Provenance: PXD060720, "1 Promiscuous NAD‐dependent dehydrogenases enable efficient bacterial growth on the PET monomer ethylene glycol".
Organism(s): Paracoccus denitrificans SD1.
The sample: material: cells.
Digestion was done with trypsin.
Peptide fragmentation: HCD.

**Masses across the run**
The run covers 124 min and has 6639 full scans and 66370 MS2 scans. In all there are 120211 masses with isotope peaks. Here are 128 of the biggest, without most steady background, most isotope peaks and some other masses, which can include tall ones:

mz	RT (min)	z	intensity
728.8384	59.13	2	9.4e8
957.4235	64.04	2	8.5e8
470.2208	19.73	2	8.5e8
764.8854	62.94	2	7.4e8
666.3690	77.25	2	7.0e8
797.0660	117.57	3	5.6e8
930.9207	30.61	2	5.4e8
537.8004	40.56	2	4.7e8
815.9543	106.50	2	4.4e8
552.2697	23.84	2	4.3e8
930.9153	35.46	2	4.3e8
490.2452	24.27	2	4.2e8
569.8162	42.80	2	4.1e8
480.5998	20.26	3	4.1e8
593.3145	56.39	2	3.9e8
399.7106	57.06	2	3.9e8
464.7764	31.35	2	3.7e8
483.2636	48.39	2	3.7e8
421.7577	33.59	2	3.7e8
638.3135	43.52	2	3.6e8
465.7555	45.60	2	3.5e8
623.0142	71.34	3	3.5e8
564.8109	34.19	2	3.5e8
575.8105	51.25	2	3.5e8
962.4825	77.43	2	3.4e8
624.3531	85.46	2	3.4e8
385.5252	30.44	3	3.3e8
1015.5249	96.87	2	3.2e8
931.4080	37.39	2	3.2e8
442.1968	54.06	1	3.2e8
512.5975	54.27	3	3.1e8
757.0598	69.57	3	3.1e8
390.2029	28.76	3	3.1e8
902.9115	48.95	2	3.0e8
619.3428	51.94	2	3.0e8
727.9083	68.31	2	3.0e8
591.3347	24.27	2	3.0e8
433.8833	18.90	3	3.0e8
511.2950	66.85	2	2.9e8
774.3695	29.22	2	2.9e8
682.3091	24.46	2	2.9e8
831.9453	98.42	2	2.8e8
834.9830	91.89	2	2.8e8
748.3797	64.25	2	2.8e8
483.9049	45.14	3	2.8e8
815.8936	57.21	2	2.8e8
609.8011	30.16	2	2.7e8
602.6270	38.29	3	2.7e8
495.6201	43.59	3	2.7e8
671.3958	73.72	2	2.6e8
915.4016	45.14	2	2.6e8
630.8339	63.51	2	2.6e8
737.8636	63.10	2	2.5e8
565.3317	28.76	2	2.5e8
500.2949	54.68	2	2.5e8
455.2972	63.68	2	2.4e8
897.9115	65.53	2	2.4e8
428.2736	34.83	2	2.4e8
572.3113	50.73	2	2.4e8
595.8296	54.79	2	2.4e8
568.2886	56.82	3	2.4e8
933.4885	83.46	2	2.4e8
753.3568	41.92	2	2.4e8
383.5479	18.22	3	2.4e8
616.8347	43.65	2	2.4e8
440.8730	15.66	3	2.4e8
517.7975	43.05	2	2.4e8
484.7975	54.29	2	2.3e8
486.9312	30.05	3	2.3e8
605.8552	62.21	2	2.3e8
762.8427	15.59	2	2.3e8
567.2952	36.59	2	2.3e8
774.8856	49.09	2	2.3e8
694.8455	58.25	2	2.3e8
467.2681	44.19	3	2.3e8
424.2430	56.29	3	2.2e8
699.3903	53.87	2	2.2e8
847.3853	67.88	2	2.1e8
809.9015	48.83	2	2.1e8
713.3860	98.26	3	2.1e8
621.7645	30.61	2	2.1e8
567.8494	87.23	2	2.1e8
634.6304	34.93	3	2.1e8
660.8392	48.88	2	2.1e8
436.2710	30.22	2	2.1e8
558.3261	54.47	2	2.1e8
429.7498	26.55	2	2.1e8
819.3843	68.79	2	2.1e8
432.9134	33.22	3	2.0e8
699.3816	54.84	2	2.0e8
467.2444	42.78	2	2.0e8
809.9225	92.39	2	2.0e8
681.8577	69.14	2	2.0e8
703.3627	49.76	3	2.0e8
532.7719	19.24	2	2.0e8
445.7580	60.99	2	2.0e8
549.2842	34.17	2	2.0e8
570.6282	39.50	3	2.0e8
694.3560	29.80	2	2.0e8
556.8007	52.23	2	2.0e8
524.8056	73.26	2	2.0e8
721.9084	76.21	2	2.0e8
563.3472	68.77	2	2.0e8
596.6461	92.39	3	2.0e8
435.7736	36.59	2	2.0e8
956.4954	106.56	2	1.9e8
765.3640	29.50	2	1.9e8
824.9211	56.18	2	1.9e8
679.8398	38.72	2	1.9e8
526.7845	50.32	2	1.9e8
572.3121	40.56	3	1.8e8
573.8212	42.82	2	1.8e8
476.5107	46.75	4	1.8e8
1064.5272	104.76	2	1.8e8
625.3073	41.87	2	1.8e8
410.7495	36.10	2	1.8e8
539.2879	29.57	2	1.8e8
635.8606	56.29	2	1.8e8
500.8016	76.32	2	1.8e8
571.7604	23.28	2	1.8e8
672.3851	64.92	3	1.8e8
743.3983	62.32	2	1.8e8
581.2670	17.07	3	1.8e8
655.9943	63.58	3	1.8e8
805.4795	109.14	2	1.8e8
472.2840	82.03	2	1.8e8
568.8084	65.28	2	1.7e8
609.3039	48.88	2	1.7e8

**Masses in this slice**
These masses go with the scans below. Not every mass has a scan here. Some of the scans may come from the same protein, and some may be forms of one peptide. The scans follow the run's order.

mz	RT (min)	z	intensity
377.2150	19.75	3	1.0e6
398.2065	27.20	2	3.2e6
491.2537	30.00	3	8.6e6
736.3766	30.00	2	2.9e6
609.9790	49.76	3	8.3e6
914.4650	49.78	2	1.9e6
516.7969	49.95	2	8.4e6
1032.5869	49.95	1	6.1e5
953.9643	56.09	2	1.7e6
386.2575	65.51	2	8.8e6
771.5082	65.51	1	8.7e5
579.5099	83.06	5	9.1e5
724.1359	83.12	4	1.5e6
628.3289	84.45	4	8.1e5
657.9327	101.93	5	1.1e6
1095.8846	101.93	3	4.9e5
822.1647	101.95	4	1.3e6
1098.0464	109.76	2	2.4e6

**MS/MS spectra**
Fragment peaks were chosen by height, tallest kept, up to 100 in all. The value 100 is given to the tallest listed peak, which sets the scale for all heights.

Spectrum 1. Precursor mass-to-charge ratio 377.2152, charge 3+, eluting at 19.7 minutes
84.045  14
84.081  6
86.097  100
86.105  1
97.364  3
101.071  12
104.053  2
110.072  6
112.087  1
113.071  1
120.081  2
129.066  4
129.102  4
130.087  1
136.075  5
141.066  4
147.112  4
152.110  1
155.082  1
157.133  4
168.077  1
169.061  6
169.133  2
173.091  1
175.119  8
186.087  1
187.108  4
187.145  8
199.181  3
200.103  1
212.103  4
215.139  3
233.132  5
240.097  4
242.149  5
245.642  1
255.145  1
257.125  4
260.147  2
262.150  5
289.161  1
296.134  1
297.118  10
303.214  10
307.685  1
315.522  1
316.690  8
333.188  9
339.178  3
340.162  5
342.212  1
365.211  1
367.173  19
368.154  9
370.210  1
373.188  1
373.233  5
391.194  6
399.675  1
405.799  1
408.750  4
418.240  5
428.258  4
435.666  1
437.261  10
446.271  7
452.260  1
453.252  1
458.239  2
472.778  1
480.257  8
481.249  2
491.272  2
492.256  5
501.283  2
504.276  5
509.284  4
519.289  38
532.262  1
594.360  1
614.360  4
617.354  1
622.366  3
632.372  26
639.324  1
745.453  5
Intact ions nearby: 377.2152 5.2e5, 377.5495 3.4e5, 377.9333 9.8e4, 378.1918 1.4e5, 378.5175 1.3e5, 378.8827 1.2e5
Ions assigned:
- 84.045: Imm-Q-NH3
- 84.081: Imm-K-NH3
- 86.097: Imm-L/I
- 101.071: a(1)
- 112.087: Imm-R-NH3
- 129.066: internal GA
- 129.102: y(1)-H2O
- 130.087: y(1)-NH3
- 147.112: y(1)
- 152.110: y(2)++
- 168.077: b(2)-H2O
- 169.061: b(2)-NH3
- 186.087: b(2)
- 187.145: internal LT-CO
- 200.103: internal AGA
- 215.139: internal LT
- 240.097: b(3)-NH3
- 242.149: internal GAI
- 257.125: b(3)
- 260.147: y(4)++
- 296.134: b(4)-H2O
- 297.118: b(4)-NH3
- 303.214: y(2)
- 307.685: y(5)-H2O++
- 315.522: y(9)+++
- 316.690: y(5)++
- 367.173: b(5)-H2O
- 368.154: b(5)-NH3
- 373.233: y(6)++
- 408.750: y(7)++
- 418.240: y(3)
- 428.258: y(8)-H2O++
- 437.261: y(8)++
- 472.778: y(9)++
- 480.257: b(6)-H2O
- 519.289: y(4)
- 614.360: y(5)-H2O
- 632.372: y(5)
- 745.453: y(6)
Proposed peptide: QGAGAILTDRK
Confidence in the match: 0.99
Protein: UDP-N-acetylmuramoyl-L-alanyl-D-glutamate--2,6-diaminopimelate ligase (murE, A1AZK4)

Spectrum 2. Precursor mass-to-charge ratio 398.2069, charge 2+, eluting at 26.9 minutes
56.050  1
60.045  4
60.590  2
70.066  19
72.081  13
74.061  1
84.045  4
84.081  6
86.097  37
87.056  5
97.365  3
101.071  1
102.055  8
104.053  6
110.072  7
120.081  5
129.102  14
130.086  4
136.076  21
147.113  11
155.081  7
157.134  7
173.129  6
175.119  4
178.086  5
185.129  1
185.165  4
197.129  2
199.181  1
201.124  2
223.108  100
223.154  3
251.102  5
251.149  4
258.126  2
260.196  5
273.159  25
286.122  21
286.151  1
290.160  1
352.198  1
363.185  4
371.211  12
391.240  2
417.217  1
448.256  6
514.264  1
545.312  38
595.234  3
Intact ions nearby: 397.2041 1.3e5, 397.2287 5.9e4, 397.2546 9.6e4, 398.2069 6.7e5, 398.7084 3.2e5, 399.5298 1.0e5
Ions assigned:
- 60.045: a(1)
- 70.066: Imm-P
- 84.081: Imm-K-NH3
- 86.097: Imm-L/I
- 104.053: Imm-M
- 129.102: y(1)-H2O
- 130.086: y(1)-NH3
- 136.076: Imm-Y
- 147.113: y(1)
- 155.081: internal PG
- 223.108: a(2)
- 251.102: b(2)
- 260.196: y(2)
- 273.159: y(5)++
- 286.122: internal PGM
- 391.240: y(3)
- 448.256: y(4)
- 545.312: y(5)
Proposed peptide: SYPGMIK
Confidence in the match: 0.99
Protein: NADPH-dependent FMN reductase (Pden_4071, A1B9E3)

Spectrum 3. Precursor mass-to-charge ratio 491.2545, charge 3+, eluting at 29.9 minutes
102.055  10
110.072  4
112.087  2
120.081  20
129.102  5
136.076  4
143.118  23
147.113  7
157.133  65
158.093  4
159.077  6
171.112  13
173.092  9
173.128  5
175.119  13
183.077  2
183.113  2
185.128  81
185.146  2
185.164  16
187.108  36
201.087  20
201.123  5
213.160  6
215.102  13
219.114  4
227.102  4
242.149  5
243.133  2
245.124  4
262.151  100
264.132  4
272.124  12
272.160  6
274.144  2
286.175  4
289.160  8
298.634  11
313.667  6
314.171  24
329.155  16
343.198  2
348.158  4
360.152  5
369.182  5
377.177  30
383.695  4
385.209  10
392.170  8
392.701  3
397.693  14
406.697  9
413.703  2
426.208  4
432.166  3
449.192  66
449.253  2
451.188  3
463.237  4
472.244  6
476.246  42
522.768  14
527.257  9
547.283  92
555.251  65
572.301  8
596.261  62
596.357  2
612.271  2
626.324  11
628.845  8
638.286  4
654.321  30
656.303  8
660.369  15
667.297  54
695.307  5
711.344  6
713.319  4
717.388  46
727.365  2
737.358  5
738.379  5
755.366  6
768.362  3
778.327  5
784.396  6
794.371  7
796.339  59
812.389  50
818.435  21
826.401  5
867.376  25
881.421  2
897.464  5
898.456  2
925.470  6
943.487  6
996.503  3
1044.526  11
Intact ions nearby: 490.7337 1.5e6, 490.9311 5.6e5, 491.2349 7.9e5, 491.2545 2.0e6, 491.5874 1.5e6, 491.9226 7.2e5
Ions assigned:
- 102.055: Imm-E
- 112.087: Imm-R-NH3
- 143.118: internal GL-CO
- 157.133: internal LA-CO
- 158.093: y(1)-NH3
- 159.077: internal TG
- 171.112: internal GL
- 173.128: internal VT-CO
- 175.119: y(1)
- 183.113: internal VT-H2O
- 185.128: internal LA
- 187.108: internal VD-CO
- 201.123: internal VT
- 215.102: internal VD
- 227.102: internal PE
- 242.149: internal GLA
- 245.124: y(2)-NH3
- 262.151: y(2)
- 272.160: internal TGL
- 274.144: y(5)++
- 329.155: b(3)
- 343.198: internal TGLA
- 360.152: y(3)-NH3
- 369.182: b(7)-H2O++
- 377.177: y(3)
- 397.693: b(8)-H2O++
- 406.697: b(8)++
- 426.208: b(4)
- 463.237: b(9)++
- 472.244: y(13)+++
- 476.246: y(4)
- 527.257: a(5)
- 547.283: y(5)
- 555.251: b(5)
- 572.301: y(11)++
- 626.324: a(6)
- 654.321: b(6)
- 660.369: y(6)
- 717.388: y(7)
- 737.358: b(7)-H2O
- 755.366: b(7)
- 784.396: a(8)
- 794.371: b(8)-H2O
- 812.389: b(8)
- 818.435: y(8)
- 925.470: b(9)
- 996.503: b(10)
Proposed peptide: GRDPEVTGLAVDSR
Confidence in the match: 0.99
Protein: UDP-N-acetylmuramoyl-L-alanyl-D-glutamate--2,6-diaminopimelate ligase (murE, A1AZK4)

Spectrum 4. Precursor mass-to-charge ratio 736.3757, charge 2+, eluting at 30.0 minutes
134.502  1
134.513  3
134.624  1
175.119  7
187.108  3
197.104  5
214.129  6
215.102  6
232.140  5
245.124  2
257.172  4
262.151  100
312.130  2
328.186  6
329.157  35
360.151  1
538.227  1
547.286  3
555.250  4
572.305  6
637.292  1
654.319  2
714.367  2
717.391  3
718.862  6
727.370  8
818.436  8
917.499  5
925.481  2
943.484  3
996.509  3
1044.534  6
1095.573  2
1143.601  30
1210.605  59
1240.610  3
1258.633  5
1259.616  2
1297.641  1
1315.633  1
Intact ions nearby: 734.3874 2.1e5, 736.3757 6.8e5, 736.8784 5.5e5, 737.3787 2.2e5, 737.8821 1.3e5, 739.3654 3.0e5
The same neutral mass as scan 3, in a different charge state and at about the same time. Shared peaks include scan 3's b(9), b(10), y(1), y(2), y(5), y(7), y(8) and y(11)++.
Ions assigned:
- 175.119: y(1)
- 187.108: internal VD-CO
- 197.104: b(2)-NH3
- 214.129: b(2)
- 215.102: internal VD
- 245.124: y(2)-NH3
- 262.151: y(2)
- 312.130: b(3)-NH3
- 329.157: b(3)
- 360.151: y(3)-NH3
- 538.227: b(5)-NH3
- 547.286: y(5)
- 555.250: b(5)
- 572.305: y(11)++
- 637.292: b(6)-NH3
- 654.319: b(6)
- 717.391: y(7)
- 727.370: precursor-H2O++
- 818.436: y(8)
- 917.499: y(9)
- 925.481: b(9)
- 996.509: b(10)
- 1095.573: b(11)
- 1143.601: y(11)
- 1210.605: b(12)
- 1240.610: y(12)-H2O
- 1258.633: y(12)
- 1297.641: b(13)
Proposed peptide: GRDPEVTGLAVDSR
Confidence in the match: 0.99
Protein: UDP-N-acetylmuramoyl-L-alanyl-D-glutamate--2,6-diaminopimelate ligase (murE, A1AZK4)

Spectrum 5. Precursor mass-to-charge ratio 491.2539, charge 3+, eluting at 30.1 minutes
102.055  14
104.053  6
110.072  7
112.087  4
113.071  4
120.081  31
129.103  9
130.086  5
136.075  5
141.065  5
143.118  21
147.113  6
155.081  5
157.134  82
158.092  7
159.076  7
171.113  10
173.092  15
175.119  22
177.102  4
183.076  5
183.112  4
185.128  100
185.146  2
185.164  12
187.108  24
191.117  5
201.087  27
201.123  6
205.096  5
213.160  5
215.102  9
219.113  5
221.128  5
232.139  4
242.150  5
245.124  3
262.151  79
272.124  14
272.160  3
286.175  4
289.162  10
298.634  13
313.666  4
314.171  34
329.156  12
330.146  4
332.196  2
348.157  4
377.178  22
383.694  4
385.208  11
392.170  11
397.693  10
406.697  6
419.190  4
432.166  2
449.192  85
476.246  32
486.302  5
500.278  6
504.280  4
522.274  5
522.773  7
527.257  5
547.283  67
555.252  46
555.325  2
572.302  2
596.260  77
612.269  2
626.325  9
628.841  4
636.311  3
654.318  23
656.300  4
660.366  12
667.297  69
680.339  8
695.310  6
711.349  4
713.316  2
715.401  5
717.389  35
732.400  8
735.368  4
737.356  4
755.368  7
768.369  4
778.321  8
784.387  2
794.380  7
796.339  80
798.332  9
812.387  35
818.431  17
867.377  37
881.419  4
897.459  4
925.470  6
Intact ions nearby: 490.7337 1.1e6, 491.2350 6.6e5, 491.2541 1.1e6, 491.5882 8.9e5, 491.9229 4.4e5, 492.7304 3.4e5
The same precursor as scan 3 and at about the same time. Recurring here: that scan's y(2), y(3), y(4), y(5), y(6), y(7), y(8) and y(11)++.
Ions assigned:
- 102.055: Imm-E
- 112.087: Imm-R-NH3
- 158.092: y(1)-NH3
- 175.119: y(1)
- 205.096: b(4)-NH3++
- 242.150: internal GLA
- 245.124: y(2)-NH3
- 262.151: y(2)
- 272.160: internal TGL
- 329.156: b(3)
- 377.178: y(3)
- 397.693: b(8)-H2O++
- 406.697: b(8)++
- 476.246: y(4)
- 527.257: a(5)
- 547.283: y(5)
- 555.252: b(5)
- 572.302: y(11)++
- 626.325: a(6)
- 636.311: b(6)-H2O
- 654.318: b(6)
- 660.366: y(6)
- 717.389: y(7)
- 737.356: b(7)-H2O
- 755.368: b(7)
- 794.380: b(8)-H2O
- 812.387: b(8)
- 818.431: y(8)
- 925.470: b(9)
Proposed peptide: GRDPEVTGLAVDSR
Confidence in the match: 0.99
Protein: UDP-N-acetylmuramoyl-L-alanyl-D-glutamate--2,6-diaminopimelate ligase (murE, A1AZK4)

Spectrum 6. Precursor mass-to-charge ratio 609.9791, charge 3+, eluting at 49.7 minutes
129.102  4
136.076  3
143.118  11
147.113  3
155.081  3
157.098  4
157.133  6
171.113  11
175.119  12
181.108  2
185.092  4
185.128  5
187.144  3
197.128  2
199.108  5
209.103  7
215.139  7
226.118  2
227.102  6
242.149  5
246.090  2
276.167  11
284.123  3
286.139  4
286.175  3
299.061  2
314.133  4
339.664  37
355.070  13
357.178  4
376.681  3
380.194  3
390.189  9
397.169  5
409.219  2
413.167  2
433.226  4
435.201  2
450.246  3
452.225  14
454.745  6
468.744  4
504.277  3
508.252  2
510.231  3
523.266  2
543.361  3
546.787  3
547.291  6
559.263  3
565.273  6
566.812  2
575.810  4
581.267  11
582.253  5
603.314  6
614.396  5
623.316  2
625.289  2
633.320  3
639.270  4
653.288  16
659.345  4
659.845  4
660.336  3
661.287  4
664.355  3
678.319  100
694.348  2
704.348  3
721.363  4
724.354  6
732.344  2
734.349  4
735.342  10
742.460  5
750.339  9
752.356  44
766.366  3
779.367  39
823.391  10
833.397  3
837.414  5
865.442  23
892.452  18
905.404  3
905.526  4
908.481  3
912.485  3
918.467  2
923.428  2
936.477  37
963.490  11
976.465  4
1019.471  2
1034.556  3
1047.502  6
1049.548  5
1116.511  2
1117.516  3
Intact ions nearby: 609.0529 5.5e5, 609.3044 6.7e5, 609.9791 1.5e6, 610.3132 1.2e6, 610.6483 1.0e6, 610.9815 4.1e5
Ions assigned:
- 136.076: Imm-Y
- 143.118: internal AV-CO
- 157.133: internal LA-CO
- 171.113: internal AV
- 175.119: y(1)
- 185.128: internal LA
- 199.108: internal TP
- 215.139: a(2)
- 227.102: internal PE
- 286.139: internal DAV
- 286.175: internal AIT
- 339.664: y(5)++
- 376.681: b(7)++
- 380.194: b(3)
- 390.189: y(6)++
- 433.226: b(8)++
- 435.201: y(3)-NH3
- 452.225: y(3)
- 468.744: b(9)++
- 575.810: b(11)++
- 581.267: y(4)
- 582.253: b(5)
- 625.289: a(6)
- 653.288: b(6)
- 661.287: y(5)-NH3
- 678.319: y(5)
- 734.349: b(7)-H2O
- 752.356: b(7)
- 779.367: y(6)
- 865.442: b(8)
- 892.452: y(7)
- 908.481: a(9)
- 918.467: b(9)-H2O
- 936.477: b(9)
- 963.490: y(8)
Proposed peptide: IEHSDAVLAITPEYNR
Confidence in the match: 0.99
Protein: NADPH-dependent FMN reductase (Pden_4071, A1B9E3)
Probable second peptide in the scan: HAVAELDKLDPQPGEEAELDTR, charge 4, m/z 609.05; its peaks: b(2) 209.103, y(2) 276.167, y(4) 504.277, b(5) 508.252, y(5) 633.320, y(7) 833.397, y(10) 1116.511

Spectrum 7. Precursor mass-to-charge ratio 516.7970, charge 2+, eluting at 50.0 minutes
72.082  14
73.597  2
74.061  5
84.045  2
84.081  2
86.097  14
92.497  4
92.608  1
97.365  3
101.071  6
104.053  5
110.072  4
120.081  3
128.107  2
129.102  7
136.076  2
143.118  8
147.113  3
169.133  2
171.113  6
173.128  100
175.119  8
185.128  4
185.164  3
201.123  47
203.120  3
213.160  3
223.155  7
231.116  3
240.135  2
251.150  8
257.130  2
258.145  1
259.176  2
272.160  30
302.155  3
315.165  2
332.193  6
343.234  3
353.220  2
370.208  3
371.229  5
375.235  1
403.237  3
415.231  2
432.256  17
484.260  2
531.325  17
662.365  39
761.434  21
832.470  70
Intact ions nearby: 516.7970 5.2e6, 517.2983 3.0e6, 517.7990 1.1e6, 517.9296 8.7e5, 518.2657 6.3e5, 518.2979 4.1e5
Ions assigned:
- 72.082: Imm-V
- 74.061: a(1)
- 86.097: Imm-L/I
- 104.053: Imm-M
- 143.118: internal VA-CO
- 171.113: internal VA
- 173.128: a(2)
- 175.119: y(1)
- 201.123: b(2)
- 203.120: internal VM-CO
- 231.116: internal VM
- 240.135: internal GSL-H2O
- 258.145: internal GSL
- 272.160: b(3)
- 302.155: internal AVM
- 343.234: a(4)
- 353.220: b(4)-H2O
- 371.229: b(4)
- 375.235: y(3)
- 415.231: y(4)-NH3
- 432.256: y(4)
- 484.260: b(5)-H2O
- 531.325: y(5)
- 662.365: y(6)
- 761.434: y(7)
- 832.470: y(8)
Proposed peptide: TVAVMVGSLR
Confidence in the match: 0.99
Protein: NADPH-dependent FMN reductase (Pden_4071, A1B9E3)

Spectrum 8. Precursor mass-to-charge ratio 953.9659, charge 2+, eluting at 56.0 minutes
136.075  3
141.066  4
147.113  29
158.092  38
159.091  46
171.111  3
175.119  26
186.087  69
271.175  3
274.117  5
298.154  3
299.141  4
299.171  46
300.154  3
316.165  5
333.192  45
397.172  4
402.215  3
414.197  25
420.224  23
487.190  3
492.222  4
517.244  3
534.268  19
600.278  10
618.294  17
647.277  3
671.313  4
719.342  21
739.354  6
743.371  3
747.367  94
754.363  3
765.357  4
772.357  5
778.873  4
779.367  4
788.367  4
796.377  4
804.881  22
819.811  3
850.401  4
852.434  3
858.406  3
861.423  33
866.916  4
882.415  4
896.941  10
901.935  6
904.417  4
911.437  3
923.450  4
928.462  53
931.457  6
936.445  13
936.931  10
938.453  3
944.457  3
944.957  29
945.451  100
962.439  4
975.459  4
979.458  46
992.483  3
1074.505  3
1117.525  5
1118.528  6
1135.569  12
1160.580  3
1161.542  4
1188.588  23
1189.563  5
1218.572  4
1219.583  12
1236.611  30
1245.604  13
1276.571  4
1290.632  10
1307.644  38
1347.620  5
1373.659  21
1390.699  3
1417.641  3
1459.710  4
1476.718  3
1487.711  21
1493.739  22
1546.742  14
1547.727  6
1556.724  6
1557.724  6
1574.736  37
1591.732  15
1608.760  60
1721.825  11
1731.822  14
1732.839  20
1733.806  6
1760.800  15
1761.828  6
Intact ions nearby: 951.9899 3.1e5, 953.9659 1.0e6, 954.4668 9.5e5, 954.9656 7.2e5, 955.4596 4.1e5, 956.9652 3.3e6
Ions assigned:
- 136.075: Imm-Y
- 147.113: y(1)
- 158.092: a(2)
- 159.091: Imm-W
- 186.087: b(2)
- 271.175: a(3)
- 274.117: internal SW
- 299.171: b(3)
- 300.154: internal AID
- 316.165: y(2)-NH3
- 333.192: y(2)
- 397.172: b(4)-NH3
- 402.215: y(3)-H2O
- 414.197: b(4)
- 420.224: y(3)
- 517.244: y(4)-NH3
- 534.268: y(4)
- 600.278: b(5)
- 647.277: internal PYGQNS
- 671.313: b(6)
- 719.342: y(6)
- 747.367: y(12)++
- 772.357: b(7)
- 778.873: b(14)-H2O++
- 779.367: b(14)-NH3++
- 796.377: y(13)-NH3++
- 804.881: y(13)++
- 861.423: y(14)++
- 882.415: y(7)
- 896.941: y(15)++
- 911.437: b(8)-NH3
- 928.462: b(8)
- 944.957: precursor-H2O++
- 945.451: precursor-NH3++
- 962.439: y(8)-NH3
- 979.458: y(8)
- 1118.528: y(9)-NH3
- 1135.569: y(9)
- 1160.580: a(10)
- 1188.588: b(10)
- 1219.583: y(10)-NH3
- 1236.611: y(10)
- 1245.604: b(11)
- 1290.632: y(11)-NH3
- 1307.644: y(11)
- 1373.659: b(12)
- 1459.710: a(13)
- 1476.718: y(12)-NH3
- 1487.711: b(13)
- 1493.739: y(12)
- 1546.742: a(14)
- 1556.724: b(14)-H2O
- 1557.724: b(14)-NH3
- 1574.736: b(14)
- 1591.732: y(13)-NH3
- 1608.760: y(13)
- 1721.825: y(14)
- 1760.800: b(15)
Proposed peptide: NAIDWATRPYGQNSWK
Confidence in the match: 0.99
Protein: NADPH-dependent FMN reductase (Pden_4071, A1B9E3)

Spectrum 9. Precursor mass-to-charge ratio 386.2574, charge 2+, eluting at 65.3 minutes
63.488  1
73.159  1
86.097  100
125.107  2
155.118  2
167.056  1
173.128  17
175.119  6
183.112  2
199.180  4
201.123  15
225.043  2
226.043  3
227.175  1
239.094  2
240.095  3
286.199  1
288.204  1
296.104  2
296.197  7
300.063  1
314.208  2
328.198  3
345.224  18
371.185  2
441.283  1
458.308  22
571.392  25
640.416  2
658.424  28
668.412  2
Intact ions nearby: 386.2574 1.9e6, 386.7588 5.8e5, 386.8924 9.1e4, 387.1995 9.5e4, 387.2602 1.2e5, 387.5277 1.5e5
Ions assigned:
- 86.097: Imm-L/I
- 173.128: a(2)
- 175.119: y(1)
- 183.112: b(2)-H2O
- 199.180: internal LL-CO
- 201.123: b(2)
- 227.175: internal LL
- 286.199: y(5)++
- 288.204: y(2)
- 296.197: b(3)-H2O
- 314.208: b(3)
- 328.198: y(3)-NH3
- 345.224: y(3)
- 441.283: y(4)-NH3
- 458.308: y(4)
- 571.392: y(5)
- 640.416: y(6)-H2O
- 658.424: y(6)
Proposed peptide: LSLLGLR
Confidence in the match: 0.99
Protein: UDP-N-acetylmuramoyl-L-alanyl-D-glutamate--2,6-diaminopimelate ligase (murE, A1AZK4)

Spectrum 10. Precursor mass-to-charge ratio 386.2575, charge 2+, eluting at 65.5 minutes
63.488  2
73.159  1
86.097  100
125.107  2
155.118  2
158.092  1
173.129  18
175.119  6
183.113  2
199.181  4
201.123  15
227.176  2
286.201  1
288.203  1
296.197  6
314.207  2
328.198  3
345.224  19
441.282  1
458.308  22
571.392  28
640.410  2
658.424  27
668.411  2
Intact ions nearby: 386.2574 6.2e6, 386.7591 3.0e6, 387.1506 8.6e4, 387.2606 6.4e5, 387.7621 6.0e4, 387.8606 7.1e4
Same precursor as scan 9 and at about the same time. Recurring here: that scan's b(3), y(1), y(2), y(3), y(4), y(5), y(5)++ and y(6).
Ions assigned:
- 86.097: Imm-L/I
- 158.092: y(1)-NH3
- 173.129: a(2)
- 175.119: y(1)
- 183.113: b(2)-H2O
- 199.181: internal LL-CO
- 201.123: b(2)
- 227.176: internal LL
- 286.201: y(5)++
- 288.203: y(2)
- 296.197: b(3)-H2O
- 314.207: b(3)
- 328.198: y(3)-NH3
- 345.224: y(3)
- 441.282: y(4)-NH3
- 458.308: y(4)
- 571.392: y(5)
- 640.410: y(6)-H2O
- 658.424: y(6)
Proposed peptide: LSLLGLR
Confidence in the match: 0.99
Protein: UDP-N-acetylmuramoyl-L-alanyl-D-glutamate--2,6-diaminopimelate ligase (murE, A1AZK4)

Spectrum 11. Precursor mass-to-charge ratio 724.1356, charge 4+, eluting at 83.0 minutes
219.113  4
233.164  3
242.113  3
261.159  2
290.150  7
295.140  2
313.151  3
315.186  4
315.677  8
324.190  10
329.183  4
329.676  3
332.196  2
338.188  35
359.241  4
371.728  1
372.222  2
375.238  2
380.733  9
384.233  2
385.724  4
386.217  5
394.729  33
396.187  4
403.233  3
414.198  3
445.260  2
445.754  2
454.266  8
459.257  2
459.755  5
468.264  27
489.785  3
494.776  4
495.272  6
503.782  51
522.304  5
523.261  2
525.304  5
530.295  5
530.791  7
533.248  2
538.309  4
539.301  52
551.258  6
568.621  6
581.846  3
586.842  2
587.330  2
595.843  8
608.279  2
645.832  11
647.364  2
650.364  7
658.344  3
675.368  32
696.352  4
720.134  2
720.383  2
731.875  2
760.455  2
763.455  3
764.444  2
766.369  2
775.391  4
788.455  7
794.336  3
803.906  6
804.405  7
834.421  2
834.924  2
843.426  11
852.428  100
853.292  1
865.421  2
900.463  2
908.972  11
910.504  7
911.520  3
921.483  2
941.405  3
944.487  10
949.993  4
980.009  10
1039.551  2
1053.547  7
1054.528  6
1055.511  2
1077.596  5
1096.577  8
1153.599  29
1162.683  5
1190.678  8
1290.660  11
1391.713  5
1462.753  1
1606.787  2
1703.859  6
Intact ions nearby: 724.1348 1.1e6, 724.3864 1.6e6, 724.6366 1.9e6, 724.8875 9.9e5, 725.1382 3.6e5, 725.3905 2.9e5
Ions assigned:
- 219.113: internal FA
- 233.164: internal LF-CO
- 242.113: internal PGS
- 261.159: internal LF
- 290.150: internal FAA
- 313.151: internal PGSA
- 329.183: b(6)-H2O++
- 329.676: b(6)-NH3++
- 332.196: internal LFA
- 338.188: b(6)++
- 359.241: y(3)
- 384.233: b(3)
- 385.724: b(7)-H2O++
- 386.217: b(7)-NH3++
- 394.729: b(7)++
- 403.233: internal LFAA
- 414.198: internal PGSAT
- 459.257: b(8)-H2O++
- 459.755: b(8)-NH3++
- 468.264: b(8)++
- 494.776: b(9)-H2O++
- 495.272: b(9)-NH3++
- 503.782: b(9)++
- 522.304: y(4)
- 530.295: b(10)-H2O++
- 530.791: b(10)-NH3++
- 538.309: b(5)
- 539.301: b(10)++
- 551.258: internal PGSATH
- 568.621: y(16)+++
- 586.842: b(11)-H2O++
- 587.330: b(11)-NH3++
- 595.843: b(11)++
- 645.832: y(11)++
- 650.364: y(5)
- 658.344: b(6)-NH3
- 675.368: b(6)
- 696.352: y(12)++
- 731.875: y(13)++
- 760.455: a(7)
- 775.391: y(14)++
- 788.455: b(7)
- 803.906: y(15)++
- 804.405: y(15)++ isotope
- 843.426: y(16)-H2O++
- 852.428: y(16)++
- 900.463: y(17)-NH3++
- 908.972: y(17)++
- 944.487: y(18)++
- 980.009: y(19)++
- 1039.551: y(8)
- 1053.547: y(20)++
- 1077.596: b(10)
- 1096.577: y(9)
- 1153.599: y(10)
- 1162.683: a(11)
- 1190.678: b(11)
- 1290.660: y(11)
- 1391.713: y(12)
- 1462.753: y(13)
- 1606.787: y(15)
- 1703.859: y(16)
Proposed peptide: QVRPGHLFAALPGSATHGGEFIQYALR
Confidence in the match: 0.99
Protein: UDP-N-acetylmuramoyl-L-alanyl-D-glutamate--2,6-diaminopimelate ligase (murE, A1AZK4)

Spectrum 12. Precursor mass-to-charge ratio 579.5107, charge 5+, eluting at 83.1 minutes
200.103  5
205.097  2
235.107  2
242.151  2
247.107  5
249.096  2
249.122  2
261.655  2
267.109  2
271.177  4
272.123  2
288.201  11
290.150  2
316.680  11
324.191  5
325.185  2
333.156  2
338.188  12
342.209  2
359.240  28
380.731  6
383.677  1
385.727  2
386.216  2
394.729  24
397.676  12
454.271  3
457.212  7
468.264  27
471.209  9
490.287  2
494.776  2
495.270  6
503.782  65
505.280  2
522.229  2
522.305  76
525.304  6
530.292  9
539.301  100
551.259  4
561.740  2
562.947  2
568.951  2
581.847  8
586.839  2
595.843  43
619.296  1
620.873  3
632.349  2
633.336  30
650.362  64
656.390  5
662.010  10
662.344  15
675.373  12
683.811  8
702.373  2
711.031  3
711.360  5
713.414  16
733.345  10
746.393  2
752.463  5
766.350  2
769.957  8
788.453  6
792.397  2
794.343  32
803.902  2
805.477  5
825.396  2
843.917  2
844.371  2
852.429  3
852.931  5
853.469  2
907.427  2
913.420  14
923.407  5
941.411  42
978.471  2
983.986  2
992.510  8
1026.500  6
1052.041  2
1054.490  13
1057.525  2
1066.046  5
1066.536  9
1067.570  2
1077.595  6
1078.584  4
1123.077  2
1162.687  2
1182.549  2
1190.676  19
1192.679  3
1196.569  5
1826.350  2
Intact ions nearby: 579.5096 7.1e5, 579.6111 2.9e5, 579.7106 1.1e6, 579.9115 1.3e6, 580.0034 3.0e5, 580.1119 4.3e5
Same neutral mass as scan 11, at another charge and at about the same time. Shared peaks include scan 11's b(10)++, b(11), b(11)++, y(3), y(4), y(5), y(15)++ and y(16)++.
Ions assigned:
- 235.107: internal YA
- 242.151: internal IQ
- 261.655: y(4)++
- 271.177: y(2)-NH3
- 288.201: y(2)
- 290.150: internal FAA
- 338.188: b(6)++
- 359.240: y(3)
- 385.727: b(7)-H2O++
- 386.216: b(7)-NH3++
- 394.729: b(7)++
- 468.264: b(8)++
- 494.776: b(9)-H2O++
- 495.270: b(9)-NH3++
- 503.782: b(9)++
- 505.280: y(4)-NH3
- 522.305: y(4)
- 530.292: b(10)-H2O++
- 539.301: b(10)++
- 551.259: internal PGSATH
- 586.839: b(11)-H2O++
- 595.843: b(11)++
- 633.336: y(5)-NH3
- 650.362: y(5)
- 662.010: b(20)+++
- 662.344: b(20)+++ isotope
- 675.373: b(6)
- 711.031: b(21)+++
- 711.360: b(21)+++ isotope
- 788.453: b(7)
- 803.902: y(15)++
- 843.917: y(16)-NH3++
- 852.429: y(16)++
- 992.510: b(20)++
- 1057.525: b(21)-NH3++
- 1066.046: b(21)++
- 1077.595: b(10)
- 1162.687: a(11)
- 1190.676: b(11)
Proposed peptide: QVRPGHLFAALPGSATHGGEFIQYALR
Confidence in the match: 0.99
Protein: UDP-N-acetylmuramoyl-L-alanyl-D-glutamate--2,6-diaminopimelate ligase (murE, A1AZK4)

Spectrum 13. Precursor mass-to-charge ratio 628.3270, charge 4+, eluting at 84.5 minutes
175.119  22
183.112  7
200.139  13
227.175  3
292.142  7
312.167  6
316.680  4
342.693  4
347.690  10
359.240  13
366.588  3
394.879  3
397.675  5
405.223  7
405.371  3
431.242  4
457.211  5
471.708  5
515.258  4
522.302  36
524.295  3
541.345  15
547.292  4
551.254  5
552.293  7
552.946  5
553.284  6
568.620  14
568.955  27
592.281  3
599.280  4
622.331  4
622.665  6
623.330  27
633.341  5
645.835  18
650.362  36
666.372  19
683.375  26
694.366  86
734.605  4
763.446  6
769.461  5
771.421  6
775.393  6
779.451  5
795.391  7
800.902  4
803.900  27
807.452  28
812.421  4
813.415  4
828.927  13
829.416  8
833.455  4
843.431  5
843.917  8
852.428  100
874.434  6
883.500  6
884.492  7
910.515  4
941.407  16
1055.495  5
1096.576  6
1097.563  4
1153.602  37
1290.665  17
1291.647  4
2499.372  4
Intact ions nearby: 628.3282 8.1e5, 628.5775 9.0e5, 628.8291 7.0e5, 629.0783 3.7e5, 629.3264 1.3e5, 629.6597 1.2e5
Against scan 11, this peptide measures about 383.23 Da lighter. The peaks in common include scan 11's y(9), y(10), y(11), y(11)++, y(14)++, y(15)++, y(16)++ and y(16)+++. Shifted by that mass, divided by the ion's charge: scan 11's b(6) to 292.142 (b(3) here), b(7) to 405.223 (b(4) here), b(9)++ to 312.167 (b(6)++ here), b(10) to 694.366 (b(7) here), b(10)++ to 347.690 (b(7)++ here).
Ions assigned:
- 175.119: y(1)
- 292.142: b(3)
- 312.167: b(6)++
- 347.690: b(7)++
- 359.240: y(3)
- 405.223: b(4)
- 522.302: y(4)
- 524.295: a(5)
- 551.254: internal PGSATH
- 552.293: b(5)
- 568.620: y(16)+++
- 568.955: y(16)+++ isotope
- 623.330: b(6)
- 633.341: y(5)-NH3
- 645.835: y(11)++
- 650.362: y(5)
- 666.372: a(7)
- 694.366: b(7)
- 763.446: y(6)
- 775.393: y(14)++
- 779.451: a(8)
- 795.391: y(15)-NH3++
- 800.902: b(17)++
- 803.900: y(15)++
- 807.452: b(8)
- 843.431: y(16)-H2O++
- 843.917: y(16)-NH3++
- 852.428: y(16)++
- 874.434: b(18)++
- 910.515: y(7)
- 1096.576: y(9)
- 1153.602: y(10)
- 1290.665: y(11)
Proposed peptide: PGHLFAALPGSATHGGEFIQYALR
Confidence in the match: 0.99
Protein: UDP-N-acetylmuramoyl-L-alanyl-D-glutamate--2,6-diaminopimelate ligase (murE, A1AZK4)

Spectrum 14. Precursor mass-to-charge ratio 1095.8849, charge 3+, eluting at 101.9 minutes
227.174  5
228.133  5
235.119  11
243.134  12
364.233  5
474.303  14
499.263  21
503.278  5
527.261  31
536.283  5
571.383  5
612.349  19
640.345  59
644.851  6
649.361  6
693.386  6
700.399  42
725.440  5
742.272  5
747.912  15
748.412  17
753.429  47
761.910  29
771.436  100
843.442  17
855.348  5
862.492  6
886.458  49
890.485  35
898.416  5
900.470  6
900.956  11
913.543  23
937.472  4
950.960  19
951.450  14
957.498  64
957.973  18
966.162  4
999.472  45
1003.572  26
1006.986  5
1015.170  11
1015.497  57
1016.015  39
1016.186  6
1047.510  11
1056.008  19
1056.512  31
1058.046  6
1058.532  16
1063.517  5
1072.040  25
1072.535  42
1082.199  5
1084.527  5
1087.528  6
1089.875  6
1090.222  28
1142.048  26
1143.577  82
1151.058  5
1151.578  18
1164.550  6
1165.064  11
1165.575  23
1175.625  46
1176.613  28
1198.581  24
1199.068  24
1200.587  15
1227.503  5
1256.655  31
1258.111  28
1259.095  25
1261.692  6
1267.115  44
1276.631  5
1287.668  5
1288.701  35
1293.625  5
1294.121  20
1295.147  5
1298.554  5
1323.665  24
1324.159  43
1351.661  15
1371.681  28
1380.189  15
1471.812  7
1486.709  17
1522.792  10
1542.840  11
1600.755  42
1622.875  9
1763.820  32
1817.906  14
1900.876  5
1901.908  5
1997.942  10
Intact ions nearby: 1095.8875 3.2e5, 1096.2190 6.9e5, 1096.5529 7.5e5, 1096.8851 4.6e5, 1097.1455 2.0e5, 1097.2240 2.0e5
Ions assigned:
- 227.174: internal LL
- 235.119: internal PH
- 243.134: b(2)
- 364.233: internal HLL
- 474.303: y(4)
- 499.263: a(4)
- 527.261: b(4)
- 612.349: a(5)
- 640.345: b(5)
- 644.851: b(11)++
- 693.386: b(12)++
- 700.399: y(6)
- 753.429: b(6)
- 761.910: b(13)++
- 771.436: y(7)
- 843.442: b(14)++
- 862.492: a(7)
- 886.458: y(8)
- 890.485: b(7)
- 900.470: b(15)++
- 950.960: y(16)++
- 957.498: y(9)
- 957.973: b(16)++
- 999.472: y(17)++
- 1003.572: b(8)
- 1006.986: b(17)-NH3++
- 1015.170: y(26)+++
- 1015.497: b(17)++
- 1047.510: y(18)-NH3++
- 1056.008: y(18)++
- 1056.512: y(18)++ isotope
- 1063.517: b(18)-NH3++
- 1072.040: b(18)++
- 1072.535: b(18)++ isotope
- 1089.875: precursor-H2O+++
- 1090.222: precursor-NH3+++
- 1142.048: y(20)++
- 1143.577: y(10)
- 1165.064: b(19)++
- 1165.575: b(19)++ isotope
- 1175.625: b(10)
- 1198.581: y(21)++
- 1200.587: b(20)++
- 1256.655: y(11)
- 1258.111: b(21)++
- 1267.115: y(22)++
- 1288.701: b(11)
- 1293.625: b(22)++
- 1323.665: y(23)++
- 1324.159: y(23)++ isotope
- 1371.681: y(12)
- 1380.189: y(24)++
- 1486.709: y(13)
- 1522.792: b(13)
- 1600.755: y(14)
- 1763.820: y(15)
- 1900.876: y(16)
- 1997.942: y(17)
Proposed peptide: LEFHLLHIGDLPHYNDDLWADAPESVLR
Confidence in the match: 0.99
Protein: NADPH-dependent FMN reductase (Pden_4071, A1B9E3)

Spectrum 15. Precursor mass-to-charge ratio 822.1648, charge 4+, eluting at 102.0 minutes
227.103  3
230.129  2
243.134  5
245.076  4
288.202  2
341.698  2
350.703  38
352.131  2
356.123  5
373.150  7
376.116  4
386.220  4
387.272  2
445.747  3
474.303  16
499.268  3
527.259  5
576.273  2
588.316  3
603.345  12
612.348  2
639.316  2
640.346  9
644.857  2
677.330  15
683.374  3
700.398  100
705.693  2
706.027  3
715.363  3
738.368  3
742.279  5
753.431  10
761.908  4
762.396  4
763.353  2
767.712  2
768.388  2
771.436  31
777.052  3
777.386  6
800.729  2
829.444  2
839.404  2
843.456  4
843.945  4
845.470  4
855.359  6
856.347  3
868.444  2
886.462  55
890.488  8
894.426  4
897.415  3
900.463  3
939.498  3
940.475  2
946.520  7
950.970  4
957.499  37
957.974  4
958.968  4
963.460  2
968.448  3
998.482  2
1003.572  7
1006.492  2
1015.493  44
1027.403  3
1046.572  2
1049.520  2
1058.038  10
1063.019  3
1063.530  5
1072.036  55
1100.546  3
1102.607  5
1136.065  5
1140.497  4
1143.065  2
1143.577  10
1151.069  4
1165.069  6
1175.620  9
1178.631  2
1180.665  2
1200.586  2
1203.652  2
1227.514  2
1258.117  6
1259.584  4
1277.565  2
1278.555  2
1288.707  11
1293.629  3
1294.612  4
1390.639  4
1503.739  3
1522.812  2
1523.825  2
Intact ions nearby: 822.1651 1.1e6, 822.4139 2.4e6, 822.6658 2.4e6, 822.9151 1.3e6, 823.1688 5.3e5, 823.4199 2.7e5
The same neutral mass as scan 14, at another charge and at about the same time. Recurring here: scan 14's b(21)++, b(22)++, y(4), y(6), y(7), y(8), y(9) and y(10).
Ions assigned:
- 227.103: internal PE
- 243.134: b(2)
- 288.202: y(2)
- 341.698: y(6)-H2O++
- 350.703: y(6)++
- 373.150: internal WAD
- 386.220: y(7)++
- 387.272: y(3)
- 445.747: b(7)++
- 474.303: y(4)
- 499.268: a(4)
- 527.259: b(4)
- 588.316: b(10)++
- 603.345: y(5)
- 612.348: a(5)
- 640.346: b(5)
- 644.857: b(11)++
- 677.330: b(17)+++
- 683.374: y(6)-NH3
- 700.398: y(6)
- 742.279: internal PHYNDD
- 753.431: b(6)
- 761.908: b(13)++
- 771.436: y(7)
- 777.052: b(19)+++
- 777.386: b(19)+++ isotope
- 800.729: b(20)+++
- 868.444: y(8)-H2O
- 886.462: y(8)
- 890.488: b(7)
- 900.463: b(15)++
- 939.498: y(9)-H2O
- 940.475: y(9)-NH3
- 957.499: y(9)
- 957.974: b(16)++
- 1003.572: b(8)
- 1006.492: b(17)-H2O++
- 1015.493: b(17)++
- 1063.019: b(18)-H2O++
- 1063.530: b(18)-NH3++
- 1072.036: b(18)++
- 1143.577: y(10)
- 1165.069: b(19)++
- 1175.620: b(10)
- 1200.586: b(20)++
- 1258.117: b(21)++
- 1288.707: b(11)
- 1293.629: b(22)++
- 1522.812: b(13)
- 1523.825: b(13) isotope
Proposed peptide: LEFHLLHIGDLPHYNDDLWADAPESVLR
Confidence in the match: 0.99
Protein: NADPH-dependent FMN reductase (Pden_4071, A1B9E3)

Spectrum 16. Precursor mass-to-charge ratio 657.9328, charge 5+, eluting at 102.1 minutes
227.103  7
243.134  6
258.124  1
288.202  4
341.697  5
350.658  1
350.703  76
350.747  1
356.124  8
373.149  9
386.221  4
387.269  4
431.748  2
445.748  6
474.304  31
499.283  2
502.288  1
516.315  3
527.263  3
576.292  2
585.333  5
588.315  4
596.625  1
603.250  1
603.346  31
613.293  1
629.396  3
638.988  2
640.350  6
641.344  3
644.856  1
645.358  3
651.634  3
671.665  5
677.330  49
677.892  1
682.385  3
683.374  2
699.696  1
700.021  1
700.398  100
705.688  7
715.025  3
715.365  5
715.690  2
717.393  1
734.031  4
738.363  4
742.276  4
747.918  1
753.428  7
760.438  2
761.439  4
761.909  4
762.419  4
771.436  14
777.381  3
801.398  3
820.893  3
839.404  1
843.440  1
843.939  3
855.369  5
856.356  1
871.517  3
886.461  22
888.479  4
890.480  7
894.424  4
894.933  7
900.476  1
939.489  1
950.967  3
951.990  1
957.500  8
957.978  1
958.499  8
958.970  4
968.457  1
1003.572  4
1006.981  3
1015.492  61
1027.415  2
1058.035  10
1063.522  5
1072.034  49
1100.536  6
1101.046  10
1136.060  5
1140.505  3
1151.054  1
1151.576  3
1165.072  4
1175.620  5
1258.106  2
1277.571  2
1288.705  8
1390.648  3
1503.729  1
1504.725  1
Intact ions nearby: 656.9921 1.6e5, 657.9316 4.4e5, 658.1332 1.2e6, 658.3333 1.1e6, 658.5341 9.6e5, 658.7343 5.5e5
Same neutral mass as scan 15, in a different charge state and at about the same time. The peaks in common include scan 15's y(4), y(5), y(6), y(6)++, y(7), y(7)++, y(8) and y(9).
Ions assigned:
- 227.103: internal PE
- 243.134: b(2)
- 258.124: internal WA
- 288.202: y(2)
- 341.697: y(6)-H2O++
- 350.703: y(6)++
- 373.149: internal WAD
- 386.221: y(7)++
- 387.269: y(3)
- 445.748: b(7)++
- 474.304: y(4)
- 502.288: b(8)++
- 527.263: b(4)
- 585.333: y(5)-H2O
- 588.315: b(10)++
- 603.346: y(5)
- 638.988: b(16)+++
- 640.350: b(5)
- 644.856: b(11)++
- 677.330: b(17)+++
- 682.385: y(6)-H2O
- 683.374: y(6)-NH3
- 700.398: y(6)
- 715.025: b(18)+++
- 715.365: b(18)+++ isotope
- 742.276: internal PHYNDD
- 753.428: b(6)
- 761.909: b(13)++
- 771.436: y(7)
- 843.440: b(14)++
- 886.461: y(8)
- 890.480: b(7)
- 939.489: y(9)-H2O
- 957.500: y(9)
- 957.978: b(16)++
- 958.499: y(9) isotope
- 1003.572: b(8)
- 1006.981: b(17)-NH3++
- 1015.492: b(17)++
- 1063.522: b(18)-NH3++
- 1072.034: b(18)++
- 1165.072: b(19)++
- 1175.620: b(10)
- 1258.106: b(21)++
- 1288.705: b(11)
Proposed peptide: LEFHLLHIGDLPHYNDDLWADAPESVLR
Confidence in the match: 0.99
Protein: NADPH-dependent FMN reductase (Pden_4071, A1B9E3)

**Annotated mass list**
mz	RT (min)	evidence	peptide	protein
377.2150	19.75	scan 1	QGAGAILTDRK	murE
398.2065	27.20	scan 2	SYPGMIK	NADPH-dependent FMN reductase (A1B9E3)
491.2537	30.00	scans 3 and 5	GRDPEVTGLAVDSR	murE
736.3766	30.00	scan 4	GRDPEVTGLAVDSR	murE
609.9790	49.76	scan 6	IEHSDAVLAITPEYNR	NADPH-dependent FMN reductase (A1B9E3)
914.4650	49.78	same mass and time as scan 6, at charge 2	IEHSDAVLAITPEYNR	NADPH-dependent FMN reductase (A1B9E3)
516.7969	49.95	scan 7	TVAVMVGSLR	NADPH-dependent FMN reductase (A1B9E3)
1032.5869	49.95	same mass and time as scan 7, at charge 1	TVAVMVGSLR	NADPH-dependent FMN reductase (A1B9E3)
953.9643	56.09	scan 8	NAIDWATRPYGQNSWK	NADPH-dependent FMN reductase (A1B9E3)
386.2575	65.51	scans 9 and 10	LSLLGLR	murE
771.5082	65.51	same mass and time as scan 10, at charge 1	LSLLGLR	murE
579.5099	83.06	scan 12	QVRPGHLFAALPGSATHGGEFIQYALR	murE
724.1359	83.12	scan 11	QVRPGHLFAALPGSATHGGEFIQYALR	murE
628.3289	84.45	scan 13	PGHLFAALPGSATHGGEFIQYALR	murE
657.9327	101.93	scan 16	LEFHLLHIGDLPHYNDDLWADAPESVLR	NADPH-dependent FMN reductase (A1B9E3)
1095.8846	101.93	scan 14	LEFHLLHIGDLPHYNDDLWADAPESVLR	NADPH-dependent FMN reductase (A1B9E3)
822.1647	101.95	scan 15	LEFHLLHIGDLPHYNDDLWADAPESVLR	NADPH-dependent FMN reductase (A1B9E3)
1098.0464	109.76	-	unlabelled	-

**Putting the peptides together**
- Scans 1, 3, 4, 5, 9, 10, 11, 12 and 13: 5 peptides of UDP-N-acetylmuramoyl-L-alanyl-D-glutamate--2,6-diaminopimelate ligase (murE, A1AZK4). These scans cover residues 3-9 and 13-64 of its 489 residues.
- Scans 2, 6, 7, 8, 14, 15 and 16: 5 peptides of NADPH-dependent FMN reductase (Pden_4071, A1B9E3). These scans cover residues 4-13, 33-60 and 65-103 of its 182 residues.